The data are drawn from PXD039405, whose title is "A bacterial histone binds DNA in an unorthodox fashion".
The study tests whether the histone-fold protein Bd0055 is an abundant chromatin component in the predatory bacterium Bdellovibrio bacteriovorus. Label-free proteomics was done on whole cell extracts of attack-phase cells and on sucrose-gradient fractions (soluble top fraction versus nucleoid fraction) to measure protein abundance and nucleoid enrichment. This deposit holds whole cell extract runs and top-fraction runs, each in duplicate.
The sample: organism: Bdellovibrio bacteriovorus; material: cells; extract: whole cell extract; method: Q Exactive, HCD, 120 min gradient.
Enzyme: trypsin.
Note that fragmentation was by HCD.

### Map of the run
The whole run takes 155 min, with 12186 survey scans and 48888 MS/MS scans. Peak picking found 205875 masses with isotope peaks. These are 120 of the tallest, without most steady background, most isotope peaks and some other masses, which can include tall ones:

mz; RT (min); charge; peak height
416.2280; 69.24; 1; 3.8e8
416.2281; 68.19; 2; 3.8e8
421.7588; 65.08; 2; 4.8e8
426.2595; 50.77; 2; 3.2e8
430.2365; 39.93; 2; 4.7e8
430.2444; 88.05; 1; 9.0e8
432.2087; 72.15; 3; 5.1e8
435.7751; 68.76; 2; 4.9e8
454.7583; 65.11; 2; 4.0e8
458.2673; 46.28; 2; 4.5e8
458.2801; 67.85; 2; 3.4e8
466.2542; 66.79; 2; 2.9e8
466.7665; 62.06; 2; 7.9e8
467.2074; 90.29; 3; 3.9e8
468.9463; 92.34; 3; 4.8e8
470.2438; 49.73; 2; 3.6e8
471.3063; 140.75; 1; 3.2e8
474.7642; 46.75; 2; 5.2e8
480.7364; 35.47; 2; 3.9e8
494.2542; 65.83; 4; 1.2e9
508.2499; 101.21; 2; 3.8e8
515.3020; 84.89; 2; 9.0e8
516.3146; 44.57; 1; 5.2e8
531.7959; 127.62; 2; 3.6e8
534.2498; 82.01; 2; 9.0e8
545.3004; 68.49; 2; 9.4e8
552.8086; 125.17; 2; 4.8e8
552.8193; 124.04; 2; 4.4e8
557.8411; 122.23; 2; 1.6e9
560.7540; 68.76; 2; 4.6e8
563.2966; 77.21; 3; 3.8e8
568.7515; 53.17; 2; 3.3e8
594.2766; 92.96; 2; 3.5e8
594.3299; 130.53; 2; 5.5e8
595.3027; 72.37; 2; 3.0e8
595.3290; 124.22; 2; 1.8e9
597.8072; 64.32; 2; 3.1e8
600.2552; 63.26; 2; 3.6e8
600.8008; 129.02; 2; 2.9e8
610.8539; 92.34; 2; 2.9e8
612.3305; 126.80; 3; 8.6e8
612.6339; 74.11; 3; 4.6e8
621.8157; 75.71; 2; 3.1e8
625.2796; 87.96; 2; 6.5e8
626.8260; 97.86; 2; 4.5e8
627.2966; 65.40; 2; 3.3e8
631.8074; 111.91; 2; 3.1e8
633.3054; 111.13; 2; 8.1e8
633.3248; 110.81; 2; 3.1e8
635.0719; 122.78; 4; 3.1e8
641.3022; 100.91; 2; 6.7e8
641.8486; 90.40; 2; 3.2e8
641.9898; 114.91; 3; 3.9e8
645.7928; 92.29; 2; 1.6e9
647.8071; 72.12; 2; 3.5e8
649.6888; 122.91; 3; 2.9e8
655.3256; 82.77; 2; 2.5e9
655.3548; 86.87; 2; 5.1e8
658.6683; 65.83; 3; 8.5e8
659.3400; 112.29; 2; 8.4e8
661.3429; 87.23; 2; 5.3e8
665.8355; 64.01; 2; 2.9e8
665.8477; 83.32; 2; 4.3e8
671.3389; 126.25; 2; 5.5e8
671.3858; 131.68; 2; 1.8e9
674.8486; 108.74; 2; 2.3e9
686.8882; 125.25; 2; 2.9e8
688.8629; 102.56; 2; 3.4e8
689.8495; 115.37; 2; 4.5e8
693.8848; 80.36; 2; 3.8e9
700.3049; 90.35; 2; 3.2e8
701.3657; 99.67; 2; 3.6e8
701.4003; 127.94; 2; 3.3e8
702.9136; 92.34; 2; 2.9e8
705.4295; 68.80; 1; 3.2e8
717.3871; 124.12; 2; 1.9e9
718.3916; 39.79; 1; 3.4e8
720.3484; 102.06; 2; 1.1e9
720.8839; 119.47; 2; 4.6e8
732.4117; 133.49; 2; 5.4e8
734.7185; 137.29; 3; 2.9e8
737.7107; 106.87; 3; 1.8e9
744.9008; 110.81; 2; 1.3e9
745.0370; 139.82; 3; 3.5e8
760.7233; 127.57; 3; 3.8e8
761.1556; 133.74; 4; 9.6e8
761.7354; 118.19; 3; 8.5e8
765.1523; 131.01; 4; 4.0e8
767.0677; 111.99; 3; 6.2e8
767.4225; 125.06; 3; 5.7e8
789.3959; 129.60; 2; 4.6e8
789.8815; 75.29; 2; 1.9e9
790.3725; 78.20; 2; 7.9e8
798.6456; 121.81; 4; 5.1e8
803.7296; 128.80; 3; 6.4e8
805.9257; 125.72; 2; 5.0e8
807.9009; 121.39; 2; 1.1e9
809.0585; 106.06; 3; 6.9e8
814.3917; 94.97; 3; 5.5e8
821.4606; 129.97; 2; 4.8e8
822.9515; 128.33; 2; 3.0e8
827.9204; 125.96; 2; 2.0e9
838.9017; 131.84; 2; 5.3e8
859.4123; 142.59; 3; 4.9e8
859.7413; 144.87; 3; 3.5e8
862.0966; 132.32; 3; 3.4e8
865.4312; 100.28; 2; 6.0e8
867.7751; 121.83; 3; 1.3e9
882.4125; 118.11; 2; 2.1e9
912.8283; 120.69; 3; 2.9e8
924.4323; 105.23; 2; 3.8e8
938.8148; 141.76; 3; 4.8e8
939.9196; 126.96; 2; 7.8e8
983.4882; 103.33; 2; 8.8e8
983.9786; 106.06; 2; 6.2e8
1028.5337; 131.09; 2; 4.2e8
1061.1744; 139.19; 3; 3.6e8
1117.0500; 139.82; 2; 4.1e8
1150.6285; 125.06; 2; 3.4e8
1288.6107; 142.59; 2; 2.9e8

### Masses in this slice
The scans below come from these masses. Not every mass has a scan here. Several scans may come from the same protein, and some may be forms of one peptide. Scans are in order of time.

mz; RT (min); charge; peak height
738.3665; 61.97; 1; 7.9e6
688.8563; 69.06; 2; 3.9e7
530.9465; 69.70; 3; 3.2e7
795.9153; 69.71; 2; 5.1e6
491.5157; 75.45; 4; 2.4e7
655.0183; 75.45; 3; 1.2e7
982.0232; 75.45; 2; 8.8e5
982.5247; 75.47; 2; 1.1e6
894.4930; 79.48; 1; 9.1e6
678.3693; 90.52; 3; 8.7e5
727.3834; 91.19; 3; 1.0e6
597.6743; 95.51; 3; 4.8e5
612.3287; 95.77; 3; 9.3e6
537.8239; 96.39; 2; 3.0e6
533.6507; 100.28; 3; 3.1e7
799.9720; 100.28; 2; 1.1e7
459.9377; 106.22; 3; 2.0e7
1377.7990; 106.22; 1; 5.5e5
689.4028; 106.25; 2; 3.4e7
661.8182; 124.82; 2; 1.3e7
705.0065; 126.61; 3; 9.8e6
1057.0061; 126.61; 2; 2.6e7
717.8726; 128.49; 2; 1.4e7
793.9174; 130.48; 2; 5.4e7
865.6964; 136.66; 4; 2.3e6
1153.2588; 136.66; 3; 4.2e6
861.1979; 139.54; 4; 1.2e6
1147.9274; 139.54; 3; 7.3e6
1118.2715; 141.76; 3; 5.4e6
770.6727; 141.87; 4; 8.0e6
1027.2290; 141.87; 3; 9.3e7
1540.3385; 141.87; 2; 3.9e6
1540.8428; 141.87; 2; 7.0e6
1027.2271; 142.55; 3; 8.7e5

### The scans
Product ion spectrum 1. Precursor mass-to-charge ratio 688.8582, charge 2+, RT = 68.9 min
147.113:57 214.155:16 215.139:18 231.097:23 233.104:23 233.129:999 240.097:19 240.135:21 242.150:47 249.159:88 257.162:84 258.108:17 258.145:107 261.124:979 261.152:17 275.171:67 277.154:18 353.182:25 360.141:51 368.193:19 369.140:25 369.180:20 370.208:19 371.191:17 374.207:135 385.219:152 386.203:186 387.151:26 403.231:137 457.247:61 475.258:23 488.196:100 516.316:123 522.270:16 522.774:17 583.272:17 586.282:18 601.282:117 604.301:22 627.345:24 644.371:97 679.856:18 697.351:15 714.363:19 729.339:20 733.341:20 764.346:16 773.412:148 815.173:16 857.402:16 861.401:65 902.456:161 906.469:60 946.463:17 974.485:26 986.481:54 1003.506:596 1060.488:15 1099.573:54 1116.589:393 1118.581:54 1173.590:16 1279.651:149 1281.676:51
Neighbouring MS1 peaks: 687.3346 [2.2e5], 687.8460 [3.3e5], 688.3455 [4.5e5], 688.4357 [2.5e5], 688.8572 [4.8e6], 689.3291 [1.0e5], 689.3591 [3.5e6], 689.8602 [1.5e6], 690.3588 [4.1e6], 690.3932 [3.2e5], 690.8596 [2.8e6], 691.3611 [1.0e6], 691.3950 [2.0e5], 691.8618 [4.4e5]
Assigned peaks:
  147.113 y1 +K
  275.171 y2 +Q
  403.231 y3 +Q
  516.316 y4 +I
  644.371 y5 +Q
  773.412 y6 +E
  902.456 y7 +E
  1003.506 y8 +T
  1116.589 y9 +L
  1279.651 y10 +Y
  261.124 b2 +PY
  374.207 b3 +L
  475.258 b4 +T
  604.301 b5 +E
  733.341 b6 +E
  861.401 b7 +Q
  974.485 b8 +I
  257.162 y2-H2O
  258.145 y2-NH3
  385.219 y3-H2O
  386.203 y3-NH3
  627.345 y5-NH3
  986.481 y8-NH3
  1099.573 y9-NH3
  457.247 b4-H2O
  586.282 b5-H2O
  233.129 a2
  679.856 parent-H2O^2+
  214.155 int QI-CO
  215.139 int LT
  231.097 int TE
  240.097 int EQ-H2O
  242.150 int QI
  249.159 int YL-CO
  258.108 int EQ
  277.154 int YL
  353.182 int EQI-H2O
  360.141 int TEE
  369.140 int EEQ-H2O
  370.208 int QIQ
  371.191 int EQI
  387.151 int EEQ
  488.196 int TEEQ
Possible identities: {"PYLTEEQIQQK": "about even", "PYITEEQIQQK": "about even"}
I/L variants: identical fragment masses.

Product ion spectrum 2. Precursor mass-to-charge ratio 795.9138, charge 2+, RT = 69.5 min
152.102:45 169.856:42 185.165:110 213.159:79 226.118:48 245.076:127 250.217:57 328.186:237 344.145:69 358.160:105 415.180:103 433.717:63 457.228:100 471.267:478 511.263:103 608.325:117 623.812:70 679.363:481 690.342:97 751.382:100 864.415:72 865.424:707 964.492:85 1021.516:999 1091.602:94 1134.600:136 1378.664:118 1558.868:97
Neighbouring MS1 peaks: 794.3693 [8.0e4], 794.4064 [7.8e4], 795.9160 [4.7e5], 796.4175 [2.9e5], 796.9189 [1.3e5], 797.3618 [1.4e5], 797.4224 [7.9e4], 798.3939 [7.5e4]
Assigned peaks:
  471.267 y5
  608.325 y6 +H
  679.363 y7 +A
  865.424 y9 +AD
  964.492 y10 +V
  1021.516 y11 +G
  511.263 y11^2+
  1134.600 y12 +L
  1378.664 y14 +DE
  213.159 b2 +IV
  328.186 b3 +D
  457.228 b4 +E
  623.812 y13-NH3^2+
  185.165 a2
  226.118 int PAG
  245.076 int DE
  344.145 int VDE
  358.160 int DEL
  415.180 int DELG
Possible identities: {"IVDELGVADAHPAGAR": "almost certain"}

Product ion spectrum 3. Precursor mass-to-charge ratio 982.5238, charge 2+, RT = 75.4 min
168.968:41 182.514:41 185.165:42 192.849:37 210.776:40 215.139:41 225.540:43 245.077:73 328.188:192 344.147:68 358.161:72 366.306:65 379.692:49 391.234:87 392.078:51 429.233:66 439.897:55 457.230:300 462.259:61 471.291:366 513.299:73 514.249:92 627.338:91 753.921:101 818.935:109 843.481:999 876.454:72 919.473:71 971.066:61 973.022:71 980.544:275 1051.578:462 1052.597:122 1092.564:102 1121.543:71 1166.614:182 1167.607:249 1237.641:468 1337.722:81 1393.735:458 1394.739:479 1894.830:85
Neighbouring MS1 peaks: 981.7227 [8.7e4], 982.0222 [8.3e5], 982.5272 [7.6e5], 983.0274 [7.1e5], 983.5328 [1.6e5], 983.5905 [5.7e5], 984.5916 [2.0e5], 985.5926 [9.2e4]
Assigned peaks:
  391.234 y3 +PFK
  843.481 y8
  980.544 y9 +H
  1051.578 y10 +A
  1166.614 y11 +D
  1237.641 y12 +A
  1393.735 y14 +GV
  753.921 y15^2+ +L
  328.188 b3 +IVD
  457.230 b4 +E
  627.338 b6 +LG
  185.165 a2
  429.233 a4
  973.022 parent-H2O^2+
  245.077 int DE
  344.147 int VDE
  358.161 int DEL
  1394.739 y14 isotope
Possible identities: {"IVDELGVADAHPAGARPFK at M+1": "almost certain"}

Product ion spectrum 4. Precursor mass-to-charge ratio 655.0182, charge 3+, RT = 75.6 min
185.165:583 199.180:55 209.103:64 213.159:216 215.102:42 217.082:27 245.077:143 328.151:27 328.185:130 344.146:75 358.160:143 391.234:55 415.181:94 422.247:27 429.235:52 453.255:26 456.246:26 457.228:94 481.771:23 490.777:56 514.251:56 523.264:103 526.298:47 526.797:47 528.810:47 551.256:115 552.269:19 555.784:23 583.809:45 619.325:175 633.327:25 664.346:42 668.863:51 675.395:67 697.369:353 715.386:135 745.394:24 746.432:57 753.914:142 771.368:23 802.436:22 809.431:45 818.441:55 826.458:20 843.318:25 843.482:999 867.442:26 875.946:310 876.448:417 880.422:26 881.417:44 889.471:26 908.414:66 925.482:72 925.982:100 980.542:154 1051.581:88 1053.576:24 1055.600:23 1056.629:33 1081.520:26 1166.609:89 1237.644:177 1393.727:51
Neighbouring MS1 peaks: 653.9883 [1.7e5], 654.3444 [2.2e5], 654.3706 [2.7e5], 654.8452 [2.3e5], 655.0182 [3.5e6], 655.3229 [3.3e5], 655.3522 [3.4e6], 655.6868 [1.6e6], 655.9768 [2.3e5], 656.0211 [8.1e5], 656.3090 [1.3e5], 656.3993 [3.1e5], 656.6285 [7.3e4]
Compared with scan 2, this peptide measures about 372.22 Da heavier. Recurring here: scan 2's b2, b3 and b4. Shifted by that mass: scan 2's y5 to 843.482 (y8 here), y6 to 980.542 (y9 here), y7 to 1051.581 (y10 here), y9 to 1237.644 (y12 here), y11 to 1393.727 (y14 here).
Assigned peaks:
  391.234 y3 +PFK
  675.395 y6 +GAR
  746.432 y7 +A
  843.482 y8 +P
  422.247 y8^2+
  980.542 y9 +H
  490.777 y9^2+
  1051.581 y10 +A
  526.298 y10^2+
  1166.609 y11 +D
  583.809 y11^2+
  1237.644 y12 +A
  619.325 y12^2+
  668.863 y13^2+ +V
  1393.727 y14 +G
  697.369 y14^2+
  753.914 y15^2+ +L
  818.441 y16^2+ +E
  875.946 y17^2+ +D
  925.482 y18^2+ +V
  213.159 b2 +IV
  328.185 b3 +D
  457.228 b4 +E
  826.458 y8-NH3
  745.394 y15-NH3^2+
  809.431 y16-H2O^2+
  867.442 y17-NH3^2+
  185.165 a2
  429.235 a4
  209.103 int AH
  215.102 int VD
  217.082 int DE-CO
  245.077 int DE
  344.146 int VDE
  358.160 int DEL
  415.181 int DELG
  453.255 int PAGAR
  526.797 y10^2+ isotope
  876.448 y17^2+ isotope
  925.982 y18^2+ isotope
Possible identities: {"IVDELGVADAHPAGARPFK": "almost certain"}

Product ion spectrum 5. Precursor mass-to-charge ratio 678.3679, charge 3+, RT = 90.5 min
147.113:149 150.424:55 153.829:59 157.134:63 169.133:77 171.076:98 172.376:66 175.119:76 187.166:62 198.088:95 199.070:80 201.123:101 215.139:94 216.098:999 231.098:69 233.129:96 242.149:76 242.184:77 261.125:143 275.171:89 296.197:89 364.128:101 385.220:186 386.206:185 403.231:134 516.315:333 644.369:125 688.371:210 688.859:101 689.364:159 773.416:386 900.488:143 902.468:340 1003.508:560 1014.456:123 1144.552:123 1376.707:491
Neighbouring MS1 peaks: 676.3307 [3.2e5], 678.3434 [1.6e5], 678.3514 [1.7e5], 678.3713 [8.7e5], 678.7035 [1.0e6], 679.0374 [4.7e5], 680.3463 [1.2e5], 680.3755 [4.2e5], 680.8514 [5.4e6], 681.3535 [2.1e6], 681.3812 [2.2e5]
Assigned peaks:
  147.113 y1 +K
  275.171 y2 +Q
  403.231 y3 +Q
  516.315 y4 +I
  644.369 y5 +Q
  773.416 y6 +E
  902.468 y7 +E
  1003.508 y8 +T
  1376.707 y11 +PYL
  688.859 y11^2+
  216.098 b2 +TN
  385.220 y3-H2O
  386.206 y3-NH3
  198.088 b2-H2O
  199.070 b2-NH3
  900.488 b8-NH3
  201.123 int LS
  215.139 int LT
  231.098 int TE
  233.129 int PY-CO
  242.149 int QI
  242.184 int LK
  261.125 int PY
  689.364 y11^2+ isotope
Possible identities: {"TNLSLKPYLTEEQIQQK": "about even", "TNLSLKPYITEEQIQQK": "about even"}
I/L variants: identical fragment masses.

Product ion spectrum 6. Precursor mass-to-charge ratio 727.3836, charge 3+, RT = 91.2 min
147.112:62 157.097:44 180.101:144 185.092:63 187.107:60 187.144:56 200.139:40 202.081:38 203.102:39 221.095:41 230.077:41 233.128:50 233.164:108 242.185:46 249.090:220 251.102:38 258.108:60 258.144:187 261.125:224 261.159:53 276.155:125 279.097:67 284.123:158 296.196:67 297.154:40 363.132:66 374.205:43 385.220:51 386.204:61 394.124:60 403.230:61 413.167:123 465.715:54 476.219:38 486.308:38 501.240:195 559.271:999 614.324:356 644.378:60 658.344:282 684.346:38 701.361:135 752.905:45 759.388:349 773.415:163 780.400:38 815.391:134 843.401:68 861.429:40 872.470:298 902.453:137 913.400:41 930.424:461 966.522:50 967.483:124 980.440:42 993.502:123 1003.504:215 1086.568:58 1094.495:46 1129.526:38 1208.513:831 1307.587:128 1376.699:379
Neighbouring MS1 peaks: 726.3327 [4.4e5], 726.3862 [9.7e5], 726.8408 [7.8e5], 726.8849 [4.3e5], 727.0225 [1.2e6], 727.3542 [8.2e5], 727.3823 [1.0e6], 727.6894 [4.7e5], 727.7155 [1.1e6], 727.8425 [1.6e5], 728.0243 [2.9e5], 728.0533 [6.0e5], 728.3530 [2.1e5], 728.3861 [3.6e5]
Assigned peaks:
  147.112 y1 +K
  403.230 y3 +QQ
  644.378 y5 +QI
  773.415 y6 +E
  902.453 y7 +E
  1003.504 y8 +T
  1376.699 y11 +PYL
  752.905 y12^2+ +K
  966.522 y16^2+
  249.090 b2 +M(ox)T
  363.132 b3 +N
  476.219 b4 +L
  258.144 y2-NH3
  385.220 y3-H2O
  386.204 y3-NH3
  185.092 b2-CH4SO
  221.095 a2
  374.205 int PYL
Possible identities: {"M(ox)TNLSLKPYLTEEQIQQK": "about even", "M(ox)TNLSLKPYITEEQIQQK": "about even"}
I/L variants: identical fragment masses.
Looks chimeric with: RNTELSNDYDVLTVPADEK (3+, m/z 727.02): y2 276.155, b4 501.240, y5 559.271, b5 614.324, b6 701.361, y7 759.388, y8 872.470, b8 930.424, y10 1086.568, b10 1208.513, b11 1307.587

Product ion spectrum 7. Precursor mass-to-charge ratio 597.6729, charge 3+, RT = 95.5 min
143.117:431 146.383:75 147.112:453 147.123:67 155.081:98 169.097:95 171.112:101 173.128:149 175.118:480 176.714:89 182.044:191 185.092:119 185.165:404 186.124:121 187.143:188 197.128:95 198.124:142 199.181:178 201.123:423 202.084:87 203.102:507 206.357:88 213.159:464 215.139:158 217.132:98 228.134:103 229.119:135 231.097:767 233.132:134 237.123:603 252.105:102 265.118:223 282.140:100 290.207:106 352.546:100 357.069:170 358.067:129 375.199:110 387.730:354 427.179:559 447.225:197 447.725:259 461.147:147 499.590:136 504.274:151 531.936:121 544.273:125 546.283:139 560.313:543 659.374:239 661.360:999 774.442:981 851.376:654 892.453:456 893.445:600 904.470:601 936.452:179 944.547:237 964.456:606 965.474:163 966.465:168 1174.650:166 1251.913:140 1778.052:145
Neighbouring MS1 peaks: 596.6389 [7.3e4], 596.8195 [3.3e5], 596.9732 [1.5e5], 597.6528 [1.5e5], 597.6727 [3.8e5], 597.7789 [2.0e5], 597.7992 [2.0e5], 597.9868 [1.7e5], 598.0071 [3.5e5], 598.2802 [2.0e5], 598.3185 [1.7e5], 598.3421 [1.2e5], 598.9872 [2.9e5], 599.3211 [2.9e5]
Assigned peaks:
  175.118 y1 +R
  375.199 y3 +AE
  560.313 y4 +K(cam)
  661.360 y5 +T
  774.442 y6 +I
  387.730 y6^2+
  944.547 y8 +GI
  1174.650 y10 +TE
  504.274 b4
  904.470 b8
Possible identities: {"KFDILTEGIITK(cam)AER": "more likely than not"}

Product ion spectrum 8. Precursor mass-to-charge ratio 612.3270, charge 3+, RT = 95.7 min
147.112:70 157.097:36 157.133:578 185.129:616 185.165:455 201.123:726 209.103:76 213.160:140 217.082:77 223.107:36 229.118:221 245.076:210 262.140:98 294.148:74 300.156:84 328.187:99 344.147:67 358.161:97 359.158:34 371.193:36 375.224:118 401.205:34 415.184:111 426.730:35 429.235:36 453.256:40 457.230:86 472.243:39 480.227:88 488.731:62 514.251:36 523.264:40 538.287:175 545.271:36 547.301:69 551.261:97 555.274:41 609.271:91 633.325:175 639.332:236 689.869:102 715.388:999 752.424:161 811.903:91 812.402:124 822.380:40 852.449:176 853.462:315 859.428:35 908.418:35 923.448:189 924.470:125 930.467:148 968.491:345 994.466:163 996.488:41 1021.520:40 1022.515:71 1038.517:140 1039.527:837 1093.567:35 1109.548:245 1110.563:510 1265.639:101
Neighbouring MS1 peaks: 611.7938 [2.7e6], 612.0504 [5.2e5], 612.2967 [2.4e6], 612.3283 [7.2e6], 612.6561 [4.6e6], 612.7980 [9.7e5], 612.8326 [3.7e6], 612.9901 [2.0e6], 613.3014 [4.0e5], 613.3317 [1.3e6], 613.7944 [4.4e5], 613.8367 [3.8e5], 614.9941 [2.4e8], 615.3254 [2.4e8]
Compared with scan 4, the neutral mass is about 128.07 Da lighter. Shared peaks include that scan's b2, b3 and b4. Shifted by that mass, divided by the ion's charge: that scan's y9 to 852.449 (y8 here), y9^2+ to 426.730 (y8^2+ here), y11 to 1038.517 (y10 here), y12 to 1109.548 (y11 here), y14 to 1265.639 (y13 here).
Assigned peaks:
  547.301 y5
  715.388 y7 +PA
  852.449 y8 +H
  426.730 y8^2+
  1038.517 y10 +DA
  1109.548 y11 +A
  555.274 y11^2+
  1265.639 y13 +GV
  633.325 y13^2+
  689.869 y14^2+ +L
  811.903 y16^2+ +DE
  213.160 b2 +IV
  328.187 b3 +D
  457.230 b4 +E
  185.165 a2
  429.235 a4
  300.156 int ELG
  344.147 int VDE
  358.161 int DEL
  415.184 int DELG
  453.256 int PAGAR
  812.402 y16^2+ isotope
Possible identities: {"IVDELGVADAHPAGARPF": "highly likely"}

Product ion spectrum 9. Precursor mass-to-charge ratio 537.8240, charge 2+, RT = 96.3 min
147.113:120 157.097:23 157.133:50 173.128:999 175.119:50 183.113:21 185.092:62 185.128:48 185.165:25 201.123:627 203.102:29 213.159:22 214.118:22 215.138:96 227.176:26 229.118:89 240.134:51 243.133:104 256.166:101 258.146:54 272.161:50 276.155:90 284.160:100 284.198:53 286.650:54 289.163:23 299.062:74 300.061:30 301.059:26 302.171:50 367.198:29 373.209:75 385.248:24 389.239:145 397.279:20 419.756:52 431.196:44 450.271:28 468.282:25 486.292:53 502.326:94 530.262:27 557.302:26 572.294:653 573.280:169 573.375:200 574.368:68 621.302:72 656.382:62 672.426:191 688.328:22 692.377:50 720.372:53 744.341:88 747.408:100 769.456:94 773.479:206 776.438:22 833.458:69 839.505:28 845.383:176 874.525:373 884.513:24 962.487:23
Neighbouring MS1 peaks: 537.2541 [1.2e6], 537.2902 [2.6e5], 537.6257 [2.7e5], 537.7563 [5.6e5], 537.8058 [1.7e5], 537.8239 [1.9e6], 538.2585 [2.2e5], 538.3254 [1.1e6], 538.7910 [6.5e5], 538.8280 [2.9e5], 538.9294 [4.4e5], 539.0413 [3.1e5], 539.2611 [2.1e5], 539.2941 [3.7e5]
Assigned peaks:
  147.113 y1 +K
  276.155 y2 +E
  389.239 y3 +L
  502.326 y4 +L
  672.426 y6 +VA
  773.479 y7 +T
  874.525 y8 +T
  201.123 b2 +SL
  302.171 b3 +T
  258.146 y2-H2O
  183.113 b2-H2O
  284.160 b3-H2O
  173.128 a2
  157.133 int AL-CO
  185.092 int TT-H2O
  185.128 int AL
  203.102 int TT
  215.138 int LT
  227.176 int LL
  243.133 int LE
  272.161 int TVA
  284.198 int VAL
  373.209 int TTVA
  385.248 int TVAL
  397.279 int VALL
Possible identities: {"SLTTVALLEK": "almost certain"}

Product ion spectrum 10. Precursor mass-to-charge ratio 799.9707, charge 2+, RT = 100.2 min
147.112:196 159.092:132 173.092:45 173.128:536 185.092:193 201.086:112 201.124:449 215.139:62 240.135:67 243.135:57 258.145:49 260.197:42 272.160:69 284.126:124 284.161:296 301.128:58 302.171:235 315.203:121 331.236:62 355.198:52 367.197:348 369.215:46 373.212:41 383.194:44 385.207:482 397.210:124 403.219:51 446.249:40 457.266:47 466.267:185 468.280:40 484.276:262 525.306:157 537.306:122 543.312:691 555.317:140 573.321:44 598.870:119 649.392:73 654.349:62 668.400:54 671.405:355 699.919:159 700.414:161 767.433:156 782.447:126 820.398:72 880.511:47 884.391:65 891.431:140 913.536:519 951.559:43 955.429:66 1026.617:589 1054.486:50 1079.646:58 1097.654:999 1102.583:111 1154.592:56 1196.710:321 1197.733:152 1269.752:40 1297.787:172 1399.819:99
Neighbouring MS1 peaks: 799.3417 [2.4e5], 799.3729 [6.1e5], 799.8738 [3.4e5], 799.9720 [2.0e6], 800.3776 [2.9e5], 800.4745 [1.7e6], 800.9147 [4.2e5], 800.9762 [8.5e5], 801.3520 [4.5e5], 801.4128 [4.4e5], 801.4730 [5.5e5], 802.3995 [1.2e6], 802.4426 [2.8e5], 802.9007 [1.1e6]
Against scan 9, this peptide measures about 524.29 Da heavier. Shared peaks include scan 9's b2, b3 and y1. Shifted by that mass: scan 9's y3 to 913.536 (y8 here), y4 to 1026.617 (y9 here), y6 to 1196.710 (y11 here), y7 to 1297.787 (y12 here).
Assigned peaks:
  147.112 y1 +K
  260.197 y2 +L
  331.236 y3 +A
  543.312 y5 +PD
  671.405 y6 +K
  913.536 y8 +LE
  457.266 y8^2+
  1026.617 y9 +L
  1097.654 y10 +A
  1196.710 y11 +V
  598.870 y11^2+
  1297.787 y12 +T
  649.392 y12^2+
  699.919 y13^2+ +T
  201.124 b2 +SL
  302.171 b3 +T
  403.219 b4 +T
  573.321 b6 +VA
  525.306 y5-H2O
  782.447 y7-H2O
  1079.646 y10-H2O
  284.161 b3-H2O
  385.207 b4-H2O
  484.276 b5-H2O
  555.317 b6-H2O
  668.400 b7-H2O
  173.128 a2
  215.139 int LT
  240.135 int EK-H2O
  243.135 int LE
  258.145 int EK
  272.160 int TVA
  284.126 int PDA
  355.198 int EKP
  397.210 int PDAL
  468.280 int LEKP
  700.414 y13^2+ isotope
Possible identities: {"SLTTVALLEKPDALK": "almost certain"}

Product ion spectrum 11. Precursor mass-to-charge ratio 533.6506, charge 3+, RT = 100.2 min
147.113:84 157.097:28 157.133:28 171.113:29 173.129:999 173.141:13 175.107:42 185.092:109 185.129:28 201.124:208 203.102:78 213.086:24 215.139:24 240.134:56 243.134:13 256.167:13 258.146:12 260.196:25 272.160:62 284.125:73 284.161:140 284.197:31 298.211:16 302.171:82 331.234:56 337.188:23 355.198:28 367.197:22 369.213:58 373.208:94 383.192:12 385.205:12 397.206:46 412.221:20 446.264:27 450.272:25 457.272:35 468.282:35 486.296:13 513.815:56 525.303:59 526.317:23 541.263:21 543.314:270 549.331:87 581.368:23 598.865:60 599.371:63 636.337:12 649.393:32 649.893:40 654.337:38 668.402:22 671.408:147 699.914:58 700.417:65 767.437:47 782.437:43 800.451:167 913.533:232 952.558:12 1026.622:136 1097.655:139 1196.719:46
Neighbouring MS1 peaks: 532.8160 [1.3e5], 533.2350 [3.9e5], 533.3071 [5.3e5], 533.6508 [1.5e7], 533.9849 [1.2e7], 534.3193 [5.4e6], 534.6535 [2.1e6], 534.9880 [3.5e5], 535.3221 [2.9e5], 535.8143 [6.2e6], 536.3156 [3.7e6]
Same neutral mass as scan 10, in a different charge state and at about the same time. Recurring here: scan 10's y8, y8^2+, y9, y10, y11, y11^2+, y12^2+ and y13^2+.
Assigned peaks:
  147.113 y1 +K
  260.196 y2 +L
  331.234 y3 +A
  446.264 y4 +D
  543.314 y5 +P
  272.160 y5^2+
  671.408 y6 +K
  800.451 y7 +E
  913.533 y8 +L
  457.272 y8^2+
  1026.622 y9 +L
  513.815 y9^2+
  1097.655 y10 +A
  549.331 y10^2+
  1196.719 y11 +V
  598.865 y11^2+
  649.393 y12^2+ +T
  699.914 y13^2+ +T
  201.124 b2 +SL
  302.171 b3 +T
  525.303 y5-H2O
  782.437 y7-H2O
  284.161 b3-H2O
  385.205 b4-H2O
  668.402 b7-H2O
  173.129 a2
  157.133 int AL-CO
  171.113 int VA
  175.107 int TT-CO
  185.092 int PD-CO
  185.129 int AL
  203.102 int TT
  213.086 int PD
  215.139 int LT
  240.134 int EK-H2O
  243.134 int LE
  258.146 int EK
  284.125 int PDA
  284.197 int VAL
  298.211 int ALL
  337.188 int EKP-H2O
  355.198 int EKP
  373.208 int TTVA
  397.206 int PDAL
  412.221 int KPDA
  468.282 int LEKP
  599.371 y11^2+ isotope
  649.893 y12^2+ isotope
  700.417 y13^2+ isotope
Possible identities: {"SLTTVALLEKPDALK": "almost certain"}

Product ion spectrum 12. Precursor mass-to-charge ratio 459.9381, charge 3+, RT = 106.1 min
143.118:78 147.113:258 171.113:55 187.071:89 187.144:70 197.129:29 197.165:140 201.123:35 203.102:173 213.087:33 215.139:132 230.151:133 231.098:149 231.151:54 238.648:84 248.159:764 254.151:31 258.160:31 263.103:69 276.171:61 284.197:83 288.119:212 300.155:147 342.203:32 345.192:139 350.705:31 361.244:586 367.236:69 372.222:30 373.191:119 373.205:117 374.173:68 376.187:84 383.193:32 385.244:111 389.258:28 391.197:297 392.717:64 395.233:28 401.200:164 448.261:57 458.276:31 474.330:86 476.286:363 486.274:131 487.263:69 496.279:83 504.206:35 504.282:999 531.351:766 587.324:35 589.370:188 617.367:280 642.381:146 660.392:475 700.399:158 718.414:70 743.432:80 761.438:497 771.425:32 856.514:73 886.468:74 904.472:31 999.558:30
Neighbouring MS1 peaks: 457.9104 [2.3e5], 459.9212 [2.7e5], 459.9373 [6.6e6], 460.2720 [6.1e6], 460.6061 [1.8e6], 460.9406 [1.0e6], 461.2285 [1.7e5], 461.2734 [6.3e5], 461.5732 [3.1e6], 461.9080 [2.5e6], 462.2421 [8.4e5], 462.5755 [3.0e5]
Assigned peaks:
  147.113 y1 +K
  248.159 y2 +T
  361.244 y3 +I
  474.330 y4 +I
  531.351 y5 +G
  660.392 y6 +E
  761.438 y7 +T
  276.171 b2 +KF
  391.197 b3 +D
  504.282 b4 +I
  617.367 b5 +L
  718.414 b6 +T
  904.472 b8 +EG
  230.151 y2-H2O
  642.381 y6-H2O
  743.432 y7-H2O
  372.222 y7-H2O^2+
  856.514 y8-H2O
  258.160 b2-H2O
  373.191 b3-H2O
  374.173 b3-NH3
  486.274 b4-H2O
  700.399 b6-H2O
  350.705 b6-H2O^2+
  886.468 b8-H2O
  999.558 b9-H2O
  476.286 a4
  589.370 a5
  143.118 int GI-CO
  171.113 int GI
  187.071 int EG
  187.144 int LT-CO
  197.129 int LT-H2O
  203.102 int TE-CO
  213.087 int TE-H2O
  215.139 int LT
  231.098 int TE
  263.103 int FD
  284.197 int GII
  288.119 int TEG
  300.155 int EGI
  342.203 int DIL
  376.187 int FDI
  385.244 int GIIT
  401.200 int LTEG
Possible identities: {"KFDILTEGIITK": "almost certain"}

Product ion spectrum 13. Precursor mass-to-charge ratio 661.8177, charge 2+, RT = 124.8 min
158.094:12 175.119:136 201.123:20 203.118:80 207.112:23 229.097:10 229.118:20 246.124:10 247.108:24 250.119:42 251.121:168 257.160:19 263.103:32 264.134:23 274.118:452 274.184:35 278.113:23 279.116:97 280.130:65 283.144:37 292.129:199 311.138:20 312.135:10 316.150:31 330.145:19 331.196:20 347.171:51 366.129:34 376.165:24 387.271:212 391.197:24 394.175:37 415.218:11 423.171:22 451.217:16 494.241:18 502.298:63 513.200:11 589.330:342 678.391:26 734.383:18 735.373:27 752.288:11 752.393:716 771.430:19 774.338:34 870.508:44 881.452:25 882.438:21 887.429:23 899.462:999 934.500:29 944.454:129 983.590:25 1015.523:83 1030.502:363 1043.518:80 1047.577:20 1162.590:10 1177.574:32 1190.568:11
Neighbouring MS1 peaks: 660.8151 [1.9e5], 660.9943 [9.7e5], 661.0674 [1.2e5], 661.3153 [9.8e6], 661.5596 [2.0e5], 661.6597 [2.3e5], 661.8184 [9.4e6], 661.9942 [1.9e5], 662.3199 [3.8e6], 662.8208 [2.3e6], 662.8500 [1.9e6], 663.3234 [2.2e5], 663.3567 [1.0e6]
Assigned peaks:
  175.119 y1 +R
  274.184 y2 +V
  387.271 y3 +L
  502.298 y4 +D
  589.330 y5 +S
  752.393 y6 +Y
  899.462 y7 +F
  1030.502 y8 +M
  1177.574 y9 +F
  292.129 b3 +GSF
  423.171 b4 +M
  158.094 y1-NH3
  257.160 y2-NH3
  734.383 y6-H2O
  735.373 y6-NH3
  881.452 y7-H2O
  882.438 y7-NH3
  274.118 b3-H2O
  264.134 a3
  201.123 int DL-CO
  229.118 int DL
  251.121 int FM-CO
  279.116 int FM
  283.144 int FY-CO
  311.138 int FY
  316.150 int SDL
  366.129 int YSD
  415.218 int SDLV
  513.200 int FYSD
Possible identities: {"GSFMFYSDLVR at M+1": "almost certain"}

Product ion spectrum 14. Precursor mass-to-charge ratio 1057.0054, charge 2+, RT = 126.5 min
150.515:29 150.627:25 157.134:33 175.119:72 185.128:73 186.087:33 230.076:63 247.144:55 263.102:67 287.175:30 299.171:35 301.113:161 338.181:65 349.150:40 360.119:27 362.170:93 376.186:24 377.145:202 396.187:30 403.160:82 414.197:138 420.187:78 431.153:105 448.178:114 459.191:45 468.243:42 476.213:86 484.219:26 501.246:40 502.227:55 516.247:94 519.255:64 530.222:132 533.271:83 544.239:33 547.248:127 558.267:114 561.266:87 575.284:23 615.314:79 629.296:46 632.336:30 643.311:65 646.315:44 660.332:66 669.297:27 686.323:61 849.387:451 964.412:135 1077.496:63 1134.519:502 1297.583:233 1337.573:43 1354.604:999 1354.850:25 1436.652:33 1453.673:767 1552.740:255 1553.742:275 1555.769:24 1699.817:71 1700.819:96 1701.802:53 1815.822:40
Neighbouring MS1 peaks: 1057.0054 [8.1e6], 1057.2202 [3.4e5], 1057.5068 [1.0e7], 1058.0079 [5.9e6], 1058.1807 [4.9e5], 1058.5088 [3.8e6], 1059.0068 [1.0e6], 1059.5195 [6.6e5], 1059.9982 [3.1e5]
Assigned peaks:
  175.119 y1 +R
  338.181 y2 +Y
  501.246 y3 +Y
  558.267 y4 +G
  686.323 y5 +Q
  849.387 y6 +Y
  964.412 y7 +D
  1077.496 y8 +L
  1134.519 y9 +G
  1297.583 y10 +Y
  1354.604 y11 +G
  1453.673 y12 +V
  1552.740 y13 +V
  1699.817 y14 +F
  185.128 b2 +IA
  299.171 b3 +N
  414.197 b4 +D
  561.266 b5 +F
  660.332 b6 +V
  484.219 y3-NH3
  669.297 y5-NH3
  1337.573 y11-NH3
  1436.652 y12-NH3
  396.187 b4-H2O
  544.239 b5-NH3
  643.311 b6-NH3
  157.134 a2
  533.271 a5
  632.336 a6
  186.087 int AN
  230.076 int ND
  247.144 int FV
  263.102 int DF
  301.113 int AND
  349.150 int YQG
  362.170 int DFV
  377.145 int NDF
  448.178 int ANDF
  476.213 int NDFV
  1553.742 y13 isotope
  1700.819 y14 isotope
Possible identities: {"IANDFVVGYGLDYQGYYR": "almost certain"}

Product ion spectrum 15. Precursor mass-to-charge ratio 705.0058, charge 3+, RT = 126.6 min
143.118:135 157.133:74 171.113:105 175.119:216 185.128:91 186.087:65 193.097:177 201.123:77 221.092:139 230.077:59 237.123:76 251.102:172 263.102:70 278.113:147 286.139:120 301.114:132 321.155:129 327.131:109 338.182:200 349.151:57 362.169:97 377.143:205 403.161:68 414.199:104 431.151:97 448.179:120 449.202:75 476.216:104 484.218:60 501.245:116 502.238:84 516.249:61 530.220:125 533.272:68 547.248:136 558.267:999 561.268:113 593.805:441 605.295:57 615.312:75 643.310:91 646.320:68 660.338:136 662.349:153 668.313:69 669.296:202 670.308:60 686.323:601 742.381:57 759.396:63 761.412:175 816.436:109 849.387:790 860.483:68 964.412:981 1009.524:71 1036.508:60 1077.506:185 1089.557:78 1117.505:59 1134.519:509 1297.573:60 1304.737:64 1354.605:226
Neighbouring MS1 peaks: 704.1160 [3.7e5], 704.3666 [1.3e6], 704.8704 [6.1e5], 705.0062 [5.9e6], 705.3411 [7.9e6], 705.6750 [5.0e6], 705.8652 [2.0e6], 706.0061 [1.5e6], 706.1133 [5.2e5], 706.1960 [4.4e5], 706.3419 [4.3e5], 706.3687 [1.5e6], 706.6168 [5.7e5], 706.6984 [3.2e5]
The same neutral mass as scan 14, in a different charge state and at about the same time. The peaks in common include that scan's y4, y5, y6, y7, y8, y9, y10 and y11.
Assigned peaks:
  175.119 y1 +R
  338.182 y2 +Y
  501.245 y3 +Y
  558.267 y4 +G
  686.323 y5 +Q
  849.387 y6 +Y
  964.412 y7 +D
  1077.506 y8 +L
  1134.519 y9 +G
  1297.573 y10 +Y
  1354.605 y11 +G
  185.128 b2 +IA
  414.199 b4 +ND
  561.268 b5 +F
  660.338 b6 +V
  759.396 b7 +V
  1036.508 b10 +GYG
  321.155 y2-NH3
  484.218 y3-NH3
  669.296 y5-NH3
  1117.505 y9-NH3
  643.310 b6-NH3
  742.381 b7-NH3
  157.133 a2
  533.272 a5
  143.118 int GL-CO
  171.113 int GL
  186.087 int AN
  193.097 int GY-CO
  221.092 int GY
  230.077 int ND
  263.102 int DF
  278.113 int GYG
  286.139 int GLD
  301.114 int AND
  349.151 int YQG
  362.169 int DFV
  377.143 int NDF
  448.179 int ANDF
  449.202 int YGLD
  476.216 int NDFV
Possible identities: {"IANDFVVGYGLDYQGYYR": "almost certain"}

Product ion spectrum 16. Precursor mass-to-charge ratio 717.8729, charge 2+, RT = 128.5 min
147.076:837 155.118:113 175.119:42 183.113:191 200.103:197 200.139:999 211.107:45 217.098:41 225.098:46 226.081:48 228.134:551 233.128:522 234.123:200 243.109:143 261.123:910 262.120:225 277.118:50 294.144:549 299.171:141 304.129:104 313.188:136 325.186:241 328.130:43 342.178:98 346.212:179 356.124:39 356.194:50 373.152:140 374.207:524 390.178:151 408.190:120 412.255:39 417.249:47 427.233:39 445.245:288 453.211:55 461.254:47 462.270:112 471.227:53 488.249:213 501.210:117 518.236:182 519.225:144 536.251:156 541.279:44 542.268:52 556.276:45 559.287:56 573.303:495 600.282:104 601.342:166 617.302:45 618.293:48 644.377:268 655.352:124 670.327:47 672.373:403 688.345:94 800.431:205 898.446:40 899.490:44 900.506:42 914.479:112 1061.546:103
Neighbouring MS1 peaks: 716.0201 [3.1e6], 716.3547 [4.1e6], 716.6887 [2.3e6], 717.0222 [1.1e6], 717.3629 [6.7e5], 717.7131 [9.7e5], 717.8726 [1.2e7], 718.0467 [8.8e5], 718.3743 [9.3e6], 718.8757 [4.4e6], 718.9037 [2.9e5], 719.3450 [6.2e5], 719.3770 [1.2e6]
Assigned peaks:
  147.076 y1 +Q
  294.144 y2 +F
  408.190 y3 +N
  536.251 y4 +Q
  228.134 b2 +NL
  325.186 b3 +P
  488.249 b4 +Y
  601.342 b5 +I
  672.373 b6 +A
  800.431 b7 +Q
  899.490 b8 +V
  277.118 y2-NH3
  390.178 y3-H2O
  518.236 y4-H2O
  519.225 y4-NH3
  618.293 y5-NH3
  211.107 b2-NH3
  471.227 b4-NH3
  655.352 b6-NH3
  200.139 a2
  644.377 a6
  200.103 int AQ
  233.128 int PY-CO
  234.123 int NF-CO
  243.109 int QN
  261.123 int PY
  262.120 int NF
  299.171 int AQV
  313.188 int IAQ
  342.178 int VQN
  356.194 int QVQ
  374.207 int LPY
  412.255 int IAQV
  427.233 int AQVQ
  445.245 int PYIA
  573.303 int PYIAQ
Possible identities: {"NLPYIAQVQNFQ": "almost certain"}

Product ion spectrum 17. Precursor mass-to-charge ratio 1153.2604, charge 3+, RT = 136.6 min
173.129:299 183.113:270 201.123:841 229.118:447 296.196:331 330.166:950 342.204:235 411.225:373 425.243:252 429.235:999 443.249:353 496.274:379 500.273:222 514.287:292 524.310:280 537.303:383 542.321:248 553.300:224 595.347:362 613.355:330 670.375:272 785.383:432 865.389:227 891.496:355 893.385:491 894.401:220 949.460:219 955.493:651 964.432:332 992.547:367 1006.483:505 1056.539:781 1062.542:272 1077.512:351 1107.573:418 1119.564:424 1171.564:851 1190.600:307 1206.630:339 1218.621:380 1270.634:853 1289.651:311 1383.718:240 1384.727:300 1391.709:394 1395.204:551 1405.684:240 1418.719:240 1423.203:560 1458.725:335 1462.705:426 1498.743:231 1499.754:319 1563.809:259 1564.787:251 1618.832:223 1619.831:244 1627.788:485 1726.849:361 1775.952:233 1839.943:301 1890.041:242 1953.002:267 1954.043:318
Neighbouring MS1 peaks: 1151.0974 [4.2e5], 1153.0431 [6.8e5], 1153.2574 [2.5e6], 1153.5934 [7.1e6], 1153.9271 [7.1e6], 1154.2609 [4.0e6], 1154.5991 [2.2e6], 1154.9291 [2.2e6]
Assigned peaks:
  537.303 y4
  785.383 y6 +TM(ox)
  955.493 y8 +GL
  1056.539 y9 +T
  1171.564 y10 +D
  1270.634 y11 +V
  1383.718 y12 +I
  1498.743 y13 +D
  1627.788 y14 +E
  1726.849 y15 +V
  1839.943 y16 +L
  1423.203 y25^2+
  1458.725 y26^2+ +A
  201.123 b2 +VT
  429.235 b4 +LD
  542.321 b5 +L
  613.355 b6 +A
  670.375 b7 +G
  1618.832 b15
  891.496 y8-CH4SO
  992.547 y9-CH4SO
  1107.573 y10-CH4SO
  1206.630 y11-CH4SO
  1775.952 y16-CH4SO
  183.113 b2-H2O
  296.196 b3-H2O
  411.225 b4-H2O
  524.310 b5-H2O
  595.347 b6-H2O
  173.129 a2
  229.118 int LD
  330.166 int TLD
  342.204 int LDL
  443.249 int TLDL
  1384.727 y12 isotope
  1499.754 y13 isotope
  1619.831 b15 isotope
Possible identities: {"VTLDLAGPVENC(cam)HVILVEDIVDTGLTM(ox)NYLK": "almost certain"}

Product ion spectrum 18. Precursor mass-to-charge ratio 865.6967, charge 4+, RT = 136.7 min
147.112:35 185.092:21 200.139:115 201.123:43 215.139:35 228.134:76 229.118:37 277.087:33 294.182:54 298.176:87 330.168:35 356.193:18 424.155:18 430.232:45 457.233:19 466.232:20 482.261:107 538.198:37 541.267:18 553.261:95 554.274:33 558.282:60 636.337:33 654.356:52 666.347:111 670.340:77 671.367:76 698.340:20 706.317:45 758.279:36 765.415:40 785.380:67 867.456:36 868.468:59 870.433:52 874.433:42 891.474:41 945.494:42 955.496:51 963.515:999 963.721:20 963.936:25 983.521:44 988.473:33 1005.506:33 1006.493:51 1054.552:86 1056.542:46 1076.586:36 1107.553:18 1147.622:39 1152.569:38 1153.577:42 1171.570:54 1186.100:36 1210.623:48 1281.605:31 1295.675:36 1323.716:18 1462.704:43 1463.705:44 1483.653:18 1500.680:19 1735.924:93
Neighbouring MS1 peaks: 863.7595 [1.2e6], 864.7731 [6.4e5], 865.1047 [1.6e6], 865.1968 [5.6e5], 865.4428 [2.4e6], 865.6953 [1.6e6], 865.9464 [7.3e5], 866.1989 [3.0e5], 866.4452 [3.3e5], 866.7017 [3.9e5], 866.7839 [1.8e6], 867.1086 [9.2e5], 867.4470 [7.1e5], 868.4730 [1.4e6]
Assigned peaks:
  147.112 y1 +K
  785.380 y6
  955.496 y8 +GL
  1056.542 y9 +T
  1171.570 y10 +D
  201.123 b2 +VT
Possible identities: {"VTLDLAGPVENC(cam)HVILVEDIVDTGLTM(ox)NYLK at M+2": "about even"}

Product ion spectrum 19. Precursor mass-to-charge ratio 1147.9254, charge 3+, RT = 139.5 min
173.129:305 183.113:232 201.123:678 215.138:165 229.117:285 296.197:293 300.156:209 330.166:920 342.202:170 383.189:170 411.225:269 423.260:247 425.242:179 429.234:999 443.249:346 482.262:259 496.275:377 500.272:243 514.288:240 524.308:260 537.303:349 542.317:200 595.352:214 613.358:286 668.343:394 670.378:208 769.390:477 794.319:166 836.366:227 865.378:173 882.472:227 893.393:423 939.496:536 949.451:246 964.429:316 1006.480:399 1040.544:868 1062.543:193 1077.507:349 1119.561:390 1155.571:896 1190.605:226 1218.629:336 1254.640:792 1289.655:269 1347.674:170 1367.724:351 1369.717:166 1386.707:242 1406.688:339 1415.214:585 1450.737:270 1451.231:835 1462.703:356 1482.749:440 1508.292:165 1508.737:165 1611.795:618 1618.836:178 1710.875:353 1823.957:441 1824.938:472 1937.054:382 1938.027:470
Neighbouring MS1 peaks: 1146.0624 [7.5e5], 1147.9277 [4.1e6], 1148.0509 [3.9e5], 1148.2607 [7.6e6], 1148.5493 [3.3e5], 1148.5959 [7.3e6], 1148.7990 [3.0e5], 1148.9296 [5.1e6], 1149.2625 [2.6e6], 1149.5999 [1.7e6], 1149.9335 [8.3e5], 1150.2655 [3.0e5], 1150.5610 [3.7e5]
Compared with scan 17, this peptide measures about 16.00 Da lighter. Recurring here: scan 17's b2, b4, b5, b6, b7, b15 and y4. Shifted by that mass: scan 17's y6 to 769.390, y8 to 939.496, y9 to 1040.544, y10 to 1155.571, y11 to 1254.640.
Assigned peaks:
  423.260 y3 +YLK
  537.303 y4 +N
  668.343 y5 +M
  769.390 y6 +T
  882.472 y7 +L
  939.496 y8 +G
  1040.544 y9 +T
  1155.571 y10 +D
  1254.640 y11 +V
  1367.724 y12 +I
  1482.749 y13 +D
  1611.795 y14 +E
  1710.875 y15 +V
  1823.957 y16 +L
  1386.707 y24^2+
  1415.214 y25^2+ +G
  1450.737 y26^2+ +A
  201.123 b2 +VT
  429.234 b4 +LD
  542.317 b5 +L
  613.358 b6 +A
  670.378 b7 +G
  1406.688 b13
  1618.836 b15 +VI
  183.113 b2-H2O
  296.197 b3-H2O
  411.225 b4-H2O
  524.308 b5-H2O
  595.352 b6-H2O
  173.129 a2
  215.138 int TL
  229.117 int LD
  300.156 int DLA
  330.166 int TLD
  342.202 int LDL
  443.249 int TLDL
  1451.231 y26^2+ isotope
Possible identities: {"VTLDLAGPVENC(cam)HVILVEDIVDTGLTMNYLK": "almost certain"}

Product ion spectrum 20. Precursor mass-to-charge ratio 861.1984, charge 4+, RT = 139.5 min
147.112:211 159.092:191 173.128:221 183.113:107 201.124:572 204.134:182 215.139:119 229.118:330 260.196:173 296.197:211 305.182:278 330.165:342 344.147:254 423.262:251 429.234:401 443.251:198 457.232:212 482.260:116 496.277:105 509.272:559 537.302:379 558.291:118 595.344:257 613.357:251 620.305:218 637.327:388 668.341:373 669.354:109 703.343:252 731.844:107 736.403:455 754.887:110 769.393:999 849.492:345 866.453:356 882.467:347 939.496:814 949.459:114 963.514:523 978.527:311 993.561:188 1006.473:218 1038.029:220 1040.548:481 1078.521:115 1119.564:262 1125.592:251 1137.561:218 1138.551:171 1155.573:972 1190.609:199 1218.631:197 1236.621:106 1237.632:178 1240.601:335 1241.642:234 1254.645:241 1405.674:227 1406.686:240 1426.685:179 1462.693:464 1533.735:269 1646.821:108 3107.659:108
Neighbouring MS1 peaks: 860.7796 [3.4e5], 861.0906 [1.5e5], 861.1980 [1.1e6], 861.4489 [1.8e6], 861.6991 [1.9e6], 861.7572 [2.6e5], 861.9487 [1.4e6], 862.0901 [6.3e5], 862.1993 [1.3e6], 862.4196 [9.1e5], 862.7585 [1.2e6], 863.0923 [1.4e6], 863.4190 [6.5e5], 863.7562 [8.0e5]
The same neutral mass as scan 19, at another charge and at about the same time. Recurring here: scan 19's y4, y5, y6, y7, y8, y9, y10 and y11.
Assigned peaks:
  147.112 y1 +K
  260.196 y2 +L
  423.262 y3 +Y
  537.302 y4 +N
  668.341 y5 +M
  769.393 y6 +T
  882.467 y7 +L
  939.496 y8 +G
  1040.548 y9 +T
  1155.573 y10 +D
  1254.645 y11 +V
  201.124 b2 +VT
  429.234 b4 +LD
  613.357 b6 +LA
  1406.686 b13
  866.453 b16^2+ +VIL
  1038.029 b19^2+ +VED
  1137.561 y10-H2O
  1138.551 y10-NH3
  1236.621 y11-H2O
  1237.632 y11-NH3
  183.113 b2-H2O
  296.197 b3-H2O
  595.344 b6-H2O
  173.128 a2
  215.139 int TL
  229.118 int LD
  330.165 int TLD
  344.147 int VED
  443.251 int TLDL
  457.232 int LVED
Possible identities: {"VTLDLAGPVENC(cam)HVILVEDIVDTGLTMNYLK": "almost certain"}

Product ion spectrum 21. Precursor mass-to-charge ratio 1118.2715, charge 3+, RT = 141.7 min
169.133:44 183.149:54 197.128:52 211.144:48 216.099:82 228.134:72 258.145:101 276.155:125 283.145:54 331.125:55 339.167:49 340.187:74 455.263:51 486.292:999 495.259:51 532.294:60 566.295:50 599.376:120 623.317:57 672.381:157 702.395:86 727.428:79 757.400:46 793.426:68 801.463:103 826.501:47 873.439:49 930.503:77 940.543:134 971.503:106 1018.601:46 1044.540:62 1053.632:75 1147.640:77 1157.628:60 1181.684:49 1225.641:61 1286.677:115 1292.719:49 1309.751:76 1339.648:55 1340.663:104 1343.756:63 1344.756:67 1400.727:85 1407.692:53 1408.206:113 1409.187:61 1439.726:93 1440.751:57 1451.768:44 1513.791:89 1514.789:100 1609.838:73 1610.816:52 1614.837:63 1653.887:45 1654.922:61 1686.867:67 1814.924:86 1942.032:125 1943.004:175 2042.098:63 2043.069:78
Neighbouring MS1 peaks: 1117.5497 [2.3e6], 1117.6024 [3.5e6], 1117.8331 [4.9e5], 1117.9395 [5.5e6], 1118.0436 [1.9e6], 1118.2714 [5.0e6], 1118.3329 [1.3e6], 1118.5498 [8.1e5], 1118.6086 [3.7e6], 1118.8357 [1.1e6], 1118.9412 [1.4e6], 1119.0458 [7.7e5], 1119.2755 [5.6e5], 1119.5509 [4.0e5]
Assigned peaks:
  276.155 y2 +EK
  486.292 y4 +PI
  599.376 y5 +I
  727.428 y6 +Q
  826.501 y7 +V
  940.543 y8 +N
  1053.632 y9 +L
  1181.684 y10 +Q
  1309.751 y11 +Q
  532.294 b4
  702.395 b6 +GL
  801.463 b7 +V
  930.503 b8 +E
  1044.540 b9 +N
  1157.628 b10 +L
  1286.677 b11 +E
  1400.727 b12 +N
  1513.791 b13 +L
  757.400 b13^2+
  1614.837 b14 +T
  1814.924 b16 +AE
  1943.004 b17 +Q
  258.145 y2-H2O
  1292.719 y11-NH3
  183.149 int IP-CO
  211.144 int IP
  228.134 int NL
  340.187 int PIE
  455.263 int QLNV
  1514.789 b13 isotope
Possible identities: {"DRFIGLVENLENLTAEQVQQLNVQIPIEK at M+2": "almost certain"}

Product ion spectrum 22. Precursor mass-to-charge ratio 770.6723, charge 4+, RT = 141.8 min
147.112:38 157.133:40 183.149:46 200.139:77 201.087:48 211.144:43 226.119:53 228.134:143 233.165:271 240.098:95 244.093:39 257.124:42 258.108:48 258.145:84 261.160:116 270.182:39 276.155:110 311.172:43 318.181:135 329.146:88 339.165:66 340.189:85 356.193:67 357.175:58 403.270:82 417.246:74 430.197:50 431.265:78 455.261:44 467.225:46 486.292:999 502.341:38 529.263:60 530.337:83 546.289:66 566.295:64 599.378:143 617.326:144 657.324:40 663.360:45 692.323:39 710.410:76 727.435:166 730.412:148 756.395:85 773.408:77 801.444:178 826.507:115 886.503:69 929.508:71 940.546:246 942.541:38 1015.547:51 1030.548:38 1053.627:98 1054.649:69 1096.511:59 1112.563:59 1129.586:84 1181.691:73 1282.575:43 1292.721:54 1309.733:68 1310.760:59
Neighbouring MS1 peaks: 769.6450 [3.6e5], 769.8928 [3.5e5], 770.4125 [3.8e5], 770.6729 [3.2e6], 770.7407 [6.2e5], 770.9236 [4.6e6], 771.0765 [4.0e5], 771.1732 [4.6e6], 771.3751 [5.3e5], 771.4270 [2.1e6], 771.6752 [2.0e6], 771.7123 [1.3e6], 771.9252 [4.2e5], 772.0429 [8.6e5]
Assigned peaks:
  147.112 y1 +K
  276.155 y2 +E
  486.292 y4 +PI
  599.378 y5 +I
  727.435 y6 +Q
  826.507 y7 +V
  940.546 y8 +N
  1053.627 y9 +L
  1181.691 y10 +Q
  1309.733 y11 +Q
  261.160 b2 +FI
  318.181 b3 +G
  431.265 b4 +L
  530.337 b5 +V
  886.503 b8 +ENL
  1015.547 b9 +E
  1129.586 b10 +N
  258.145 y2-H2O
  710.410 y6-NH3
  1292.721 y11-NH3
  756.395 b7-NH3
  1112.563 b10-NH3
  233.165 a2
  403.270 a4
  502.341 a5
  183.149 int IP-CO
  200.139 int NL-CO
  201.087 int AE
  211.144 int IP
  228.134 int NL
  240.098 int EQ-H2O
  244.093 int EN
  257.124 int QQ
  258.108 int EQ
  270.182 int GLV
  329.146 int AEQ
  339.165 int ENL-H2O
  340.189 int PIE
  356.193 int QVQ
  357.175 int ENL
  455.261 int QLNV
Possible identities: {"FIGLVENLENLTAEQVQQLNVQIPIEK": "almost certain"}
Looks chimeric with: AIYFHSTFEADTQAIAELER (3+, m/z 771.38): y3 417.246, y4 546.289, y5 617.326, y6 730.412, y7 801.444, y8 929.508, y9 1030.548, b9 1096.511, b11 1282.575

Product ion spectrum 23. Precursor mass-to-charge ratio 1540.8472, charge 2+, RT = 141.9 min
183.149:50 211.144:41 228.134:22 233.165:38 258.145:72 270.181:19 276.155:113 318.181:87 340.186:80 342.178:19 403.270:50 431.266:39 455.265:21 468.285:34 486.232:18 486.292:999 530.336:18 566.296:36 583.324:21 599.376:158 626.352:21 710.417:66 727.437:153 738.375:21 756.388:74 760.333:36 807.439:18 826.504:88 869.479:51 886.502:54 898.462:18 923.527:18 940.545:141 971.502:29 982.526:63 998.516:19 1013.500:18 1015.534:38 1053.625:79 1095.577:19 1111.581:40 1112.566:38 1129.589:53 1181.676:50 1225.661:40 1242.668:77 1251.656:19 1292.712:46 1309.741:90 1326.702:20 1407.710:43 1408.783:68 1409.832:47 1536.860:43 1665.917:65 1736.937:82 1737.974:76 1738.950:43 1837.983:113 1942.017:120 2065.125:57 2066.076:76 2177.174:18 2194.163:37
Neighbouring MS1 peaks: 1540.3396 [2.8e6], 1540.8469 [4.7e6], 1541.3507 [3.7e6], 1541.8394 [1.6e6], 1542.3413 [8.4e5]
Assigned peaks:
  276.155 y2 +EK
  486.292 y4 +PI
  599.376 y5 +I
  727.437 y6 +Q
  826.504 y7 +V
  940.545 y8 +N
  1053.625 y9 +L
  1181.676 y10 +Q
  1309.741 y11 +Q
  1536.860 y13 +QV
  1665.917 y14 +E
  1736.937 y15 +A
  1837.983 y16 +T
  2065.125 y18 +NL
  2194.163 y19 +E
  318.181 b3 +FIG
  431.266 b4 +L
  530.336 b5 +V
  886.502 b8 +ENL
  1015.534 b9 +E
  1129.589 b10 +N
  1242.668 b11 +L
  258.145 y2-H2O
  468.285 y4-H2O
  710.417 y6-NH3
  923.527 y8-NH3
  1292.712 y11-NH3
  756.388 b7-NH3
  869.479 b8-NH3
  998.516 b9-NH3
  1111.581 b10-H2O
  1112.566 b10-NH3
  1225.661 b11-NH3
  1326.702 b12-NH3
  233.165 a2
  403.270 a4
  183.149 int IP-CO
  211.144 int IP
  228.134 int NL
  270.181 int GLV
  340.186 int PIE
  342.178 int NVQ
Possible identities: {"FIGLVENLENLTAEQVQQLNVQIPIEK at M+1": "highly likely"}

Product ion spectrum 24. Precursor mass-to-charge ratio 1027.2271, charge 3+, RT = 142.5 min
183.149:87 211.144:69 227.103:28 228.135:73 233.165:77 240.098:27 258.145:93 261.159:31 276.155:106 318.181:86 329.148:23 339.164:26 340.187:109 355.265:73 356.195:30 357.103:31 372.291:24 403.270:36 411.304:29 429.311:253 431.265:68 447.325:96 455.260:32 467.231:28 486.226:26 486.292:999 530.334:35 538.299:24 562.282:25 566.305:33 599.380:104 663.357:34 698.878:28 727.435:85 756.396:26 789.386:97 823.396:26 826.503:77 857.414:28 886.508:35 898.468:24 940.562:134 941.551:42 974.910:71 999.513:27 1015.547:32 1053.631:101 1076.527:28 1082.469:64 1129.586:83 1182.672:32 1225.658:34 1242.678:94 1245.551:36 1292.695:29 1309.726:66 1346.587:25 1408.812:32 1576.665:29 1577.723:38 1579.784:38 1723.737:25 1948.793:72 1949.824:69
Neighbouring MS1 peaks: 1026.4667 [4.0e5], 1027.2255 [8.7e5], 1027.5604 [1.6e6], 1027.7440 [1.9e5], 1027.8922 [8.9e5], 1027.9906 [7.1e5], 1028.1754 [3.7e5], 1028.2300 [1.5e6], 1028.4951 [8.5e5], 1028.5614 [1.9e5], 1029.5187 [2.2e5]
The same neutral mass as scan 22, in a different charge state. Shared peaks include scan 22's b9, b10, y2, y4, y5, y6, y7 and y9.
Assigned peaks:
  276.155 y2 +EK
  486.292 y4 +PI
  599.380 y5 +I
  727.435 y6 +Q
  826.503 y7 +V
  1053.631 y9 +LN
  1408.812 y12 +VQQ
  261.159 b2 +FI
  318.181 b3 +G
  431.265 b4 +L
  530.334 b5 +V
  886.508 b8 +ENL
  1015.547 b9 +E
  1129.586 b10 +N
  1242.678 b11 +L
  258.145 y2-H2O
  756.396 b7-NH3
  1225.658 b11-NH3
  233.165 a2
  403.270 a4
  183.149 int IP-CO
  211.144 int IP
  228.135 int NL
  329.148 int AEQ
  340.187 int PIE
  356.195 int QVQ
  455.260 int QLNV
Possible identities: {"FIGLVENLENLTAEQVQQLNVQIPIEK": "almost certain"}

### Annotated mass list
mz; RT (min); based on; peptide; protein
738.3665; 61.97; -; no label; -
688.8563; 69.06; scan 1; PYLTEEQIQQK (I or L uncertain); hpt
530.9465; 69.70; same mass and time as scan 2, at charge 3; IVDELGVADAHPAGAR; 2-methylcitrate dehydratase (Q6MKA6)
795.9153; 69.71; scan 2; IVDELGVADAHPAGAR; 2-methylcitrate dehydratase (Q6MKA6)
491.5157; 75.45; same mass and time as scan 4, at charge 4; IVDELGVADAHPAGARPFK; 2-methylcitrate dehydratase (Q6MKA6)
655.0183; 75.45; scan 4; IVDELGVADAHPAGARPFK; 2-methylcitrate dehydratase (Q6MKA6)
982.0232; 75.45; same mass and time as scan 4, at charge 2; IVDELGVADAHPAGARPFK; 2-methylcitrate dehydratase (Q6MKA6)
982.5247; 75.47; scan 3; IVDELGVADAHPAGARPFK at M+1; 2-methylcitrate dehydratase (Q6MKA6)
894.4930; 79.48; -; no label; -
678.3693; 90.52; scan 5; TNLSLKPYLTEEQIQQK (I or L uncertain); hpt
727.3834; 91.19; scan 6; M(ox)TNLSLKPYLTEEQIQQK (I or L uncertain); hpt
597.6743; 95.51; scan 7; KFDILTEGIITK(cam)AER (uncertain); 2-methylcitrate dehydratase (Q6MKA6), if the peptide is right
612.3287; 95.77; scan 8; IVDELGVADAHPAGARPF; 2-methylcitrate dehydratase (Q6MKA6)
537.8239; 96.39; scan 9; SLTTVALLEK; hpt
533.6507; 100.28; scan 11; SLTTVALLEKPDALK; hpt
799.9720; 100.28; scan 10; SLTTVALLEKPDALK; hpt
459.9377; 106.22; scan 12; KFDILTEGIITK; 2-methylcitrate dehydratase (Q6MKA6)
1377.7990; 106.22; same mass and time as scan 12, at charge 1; KFDILTEGIITK; 2-methylcitrate dehydratase (Q6MKA6)
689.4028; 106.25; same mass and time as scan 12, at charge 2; KFDILTEGIITK; 2-methylcitrate dehydratase (Q6MKA6)
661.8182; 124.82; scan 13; GSFMFYSDLVR at M+1; hpt
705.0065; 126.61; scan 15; IANDFVVGYGLDYQGYYR; hpt
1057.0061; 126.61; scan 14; IANDFVVGYGLDYQGYYR; hpt
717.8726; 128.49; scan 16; NLPYIAQVQNFQ; hpt
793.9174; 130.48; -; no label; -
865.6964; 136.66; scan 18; VTLDLAGPVENC(cam)HVILVEDIVDTGLTM(ox)NYLK at M+2 (uncertain); hpt, if the peptide is right
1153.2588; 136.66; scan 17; VTLDLAGPVENC(cam)HVILVEDIVDTGLTM(ox)NYLK; hpt
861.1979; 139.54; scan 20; VTLDLAGPVENC(cam)HVILVEDIVDTGLTMNYLK; hpt
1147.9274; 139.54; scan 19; VTLDLAGPVENC(cam)HVILVEDIVDTGLTMNYLK; hpt
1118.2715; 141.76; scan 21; DRFIGLVENLENLTAEQVQQLNVQIPIEK at M+2; 2-methylcitrate dehydratase (Q6MKA6)
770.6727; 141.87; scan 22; FIGLVENLENLTAEQVQQLNVQIPIEK; 2-methylcitrate dehydratase (Q6MKA6)
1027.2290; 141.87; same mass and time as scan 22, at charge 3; FIGLVENLENLTAEQVQQLNVQIPIEK; 2-methylcitrate dehydratase (Q6MKA6)
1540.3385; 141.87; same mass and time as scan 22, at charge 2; FIGLVENLENLTAEQVQQLNVQIPIEK; 2-methylcitrate dehydratase (Q6MKA6)
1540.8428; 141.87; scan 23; FIGLVENLENLTAEQVQQLNVQIPIEK at M+1; 2-methylcitrate dehydratase (Q6MKA6)
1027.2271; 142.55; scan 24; FIGLVENLENLTAEQVQQLNVQIPIEK; 2-methylcitrate dehydratase (Q6MKA6)

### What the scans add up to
- Scans 1, 5, 6, 9, 10, 11, 13, 14, 15, 16, 17, 19 and 20: 9 peptides of Hypoxanthine phosphoribosyltransferase (hpt, Q6MIE2). These scans cover residues 3-20, 45-55, 83-113, 123-137 and 149-178 of its 178 residues. Scan 18 may belong here too.
- Scans 2, 3, 4, 8, 12, 21, 22, 23 and 24: 6 peptides of 2-methylcitrate dehydratase (Bd2500, Q6MKA6). These scans cover residues 422-440, 447-458 and 462-490 of its 502 residues. Scan 7 may belong here too.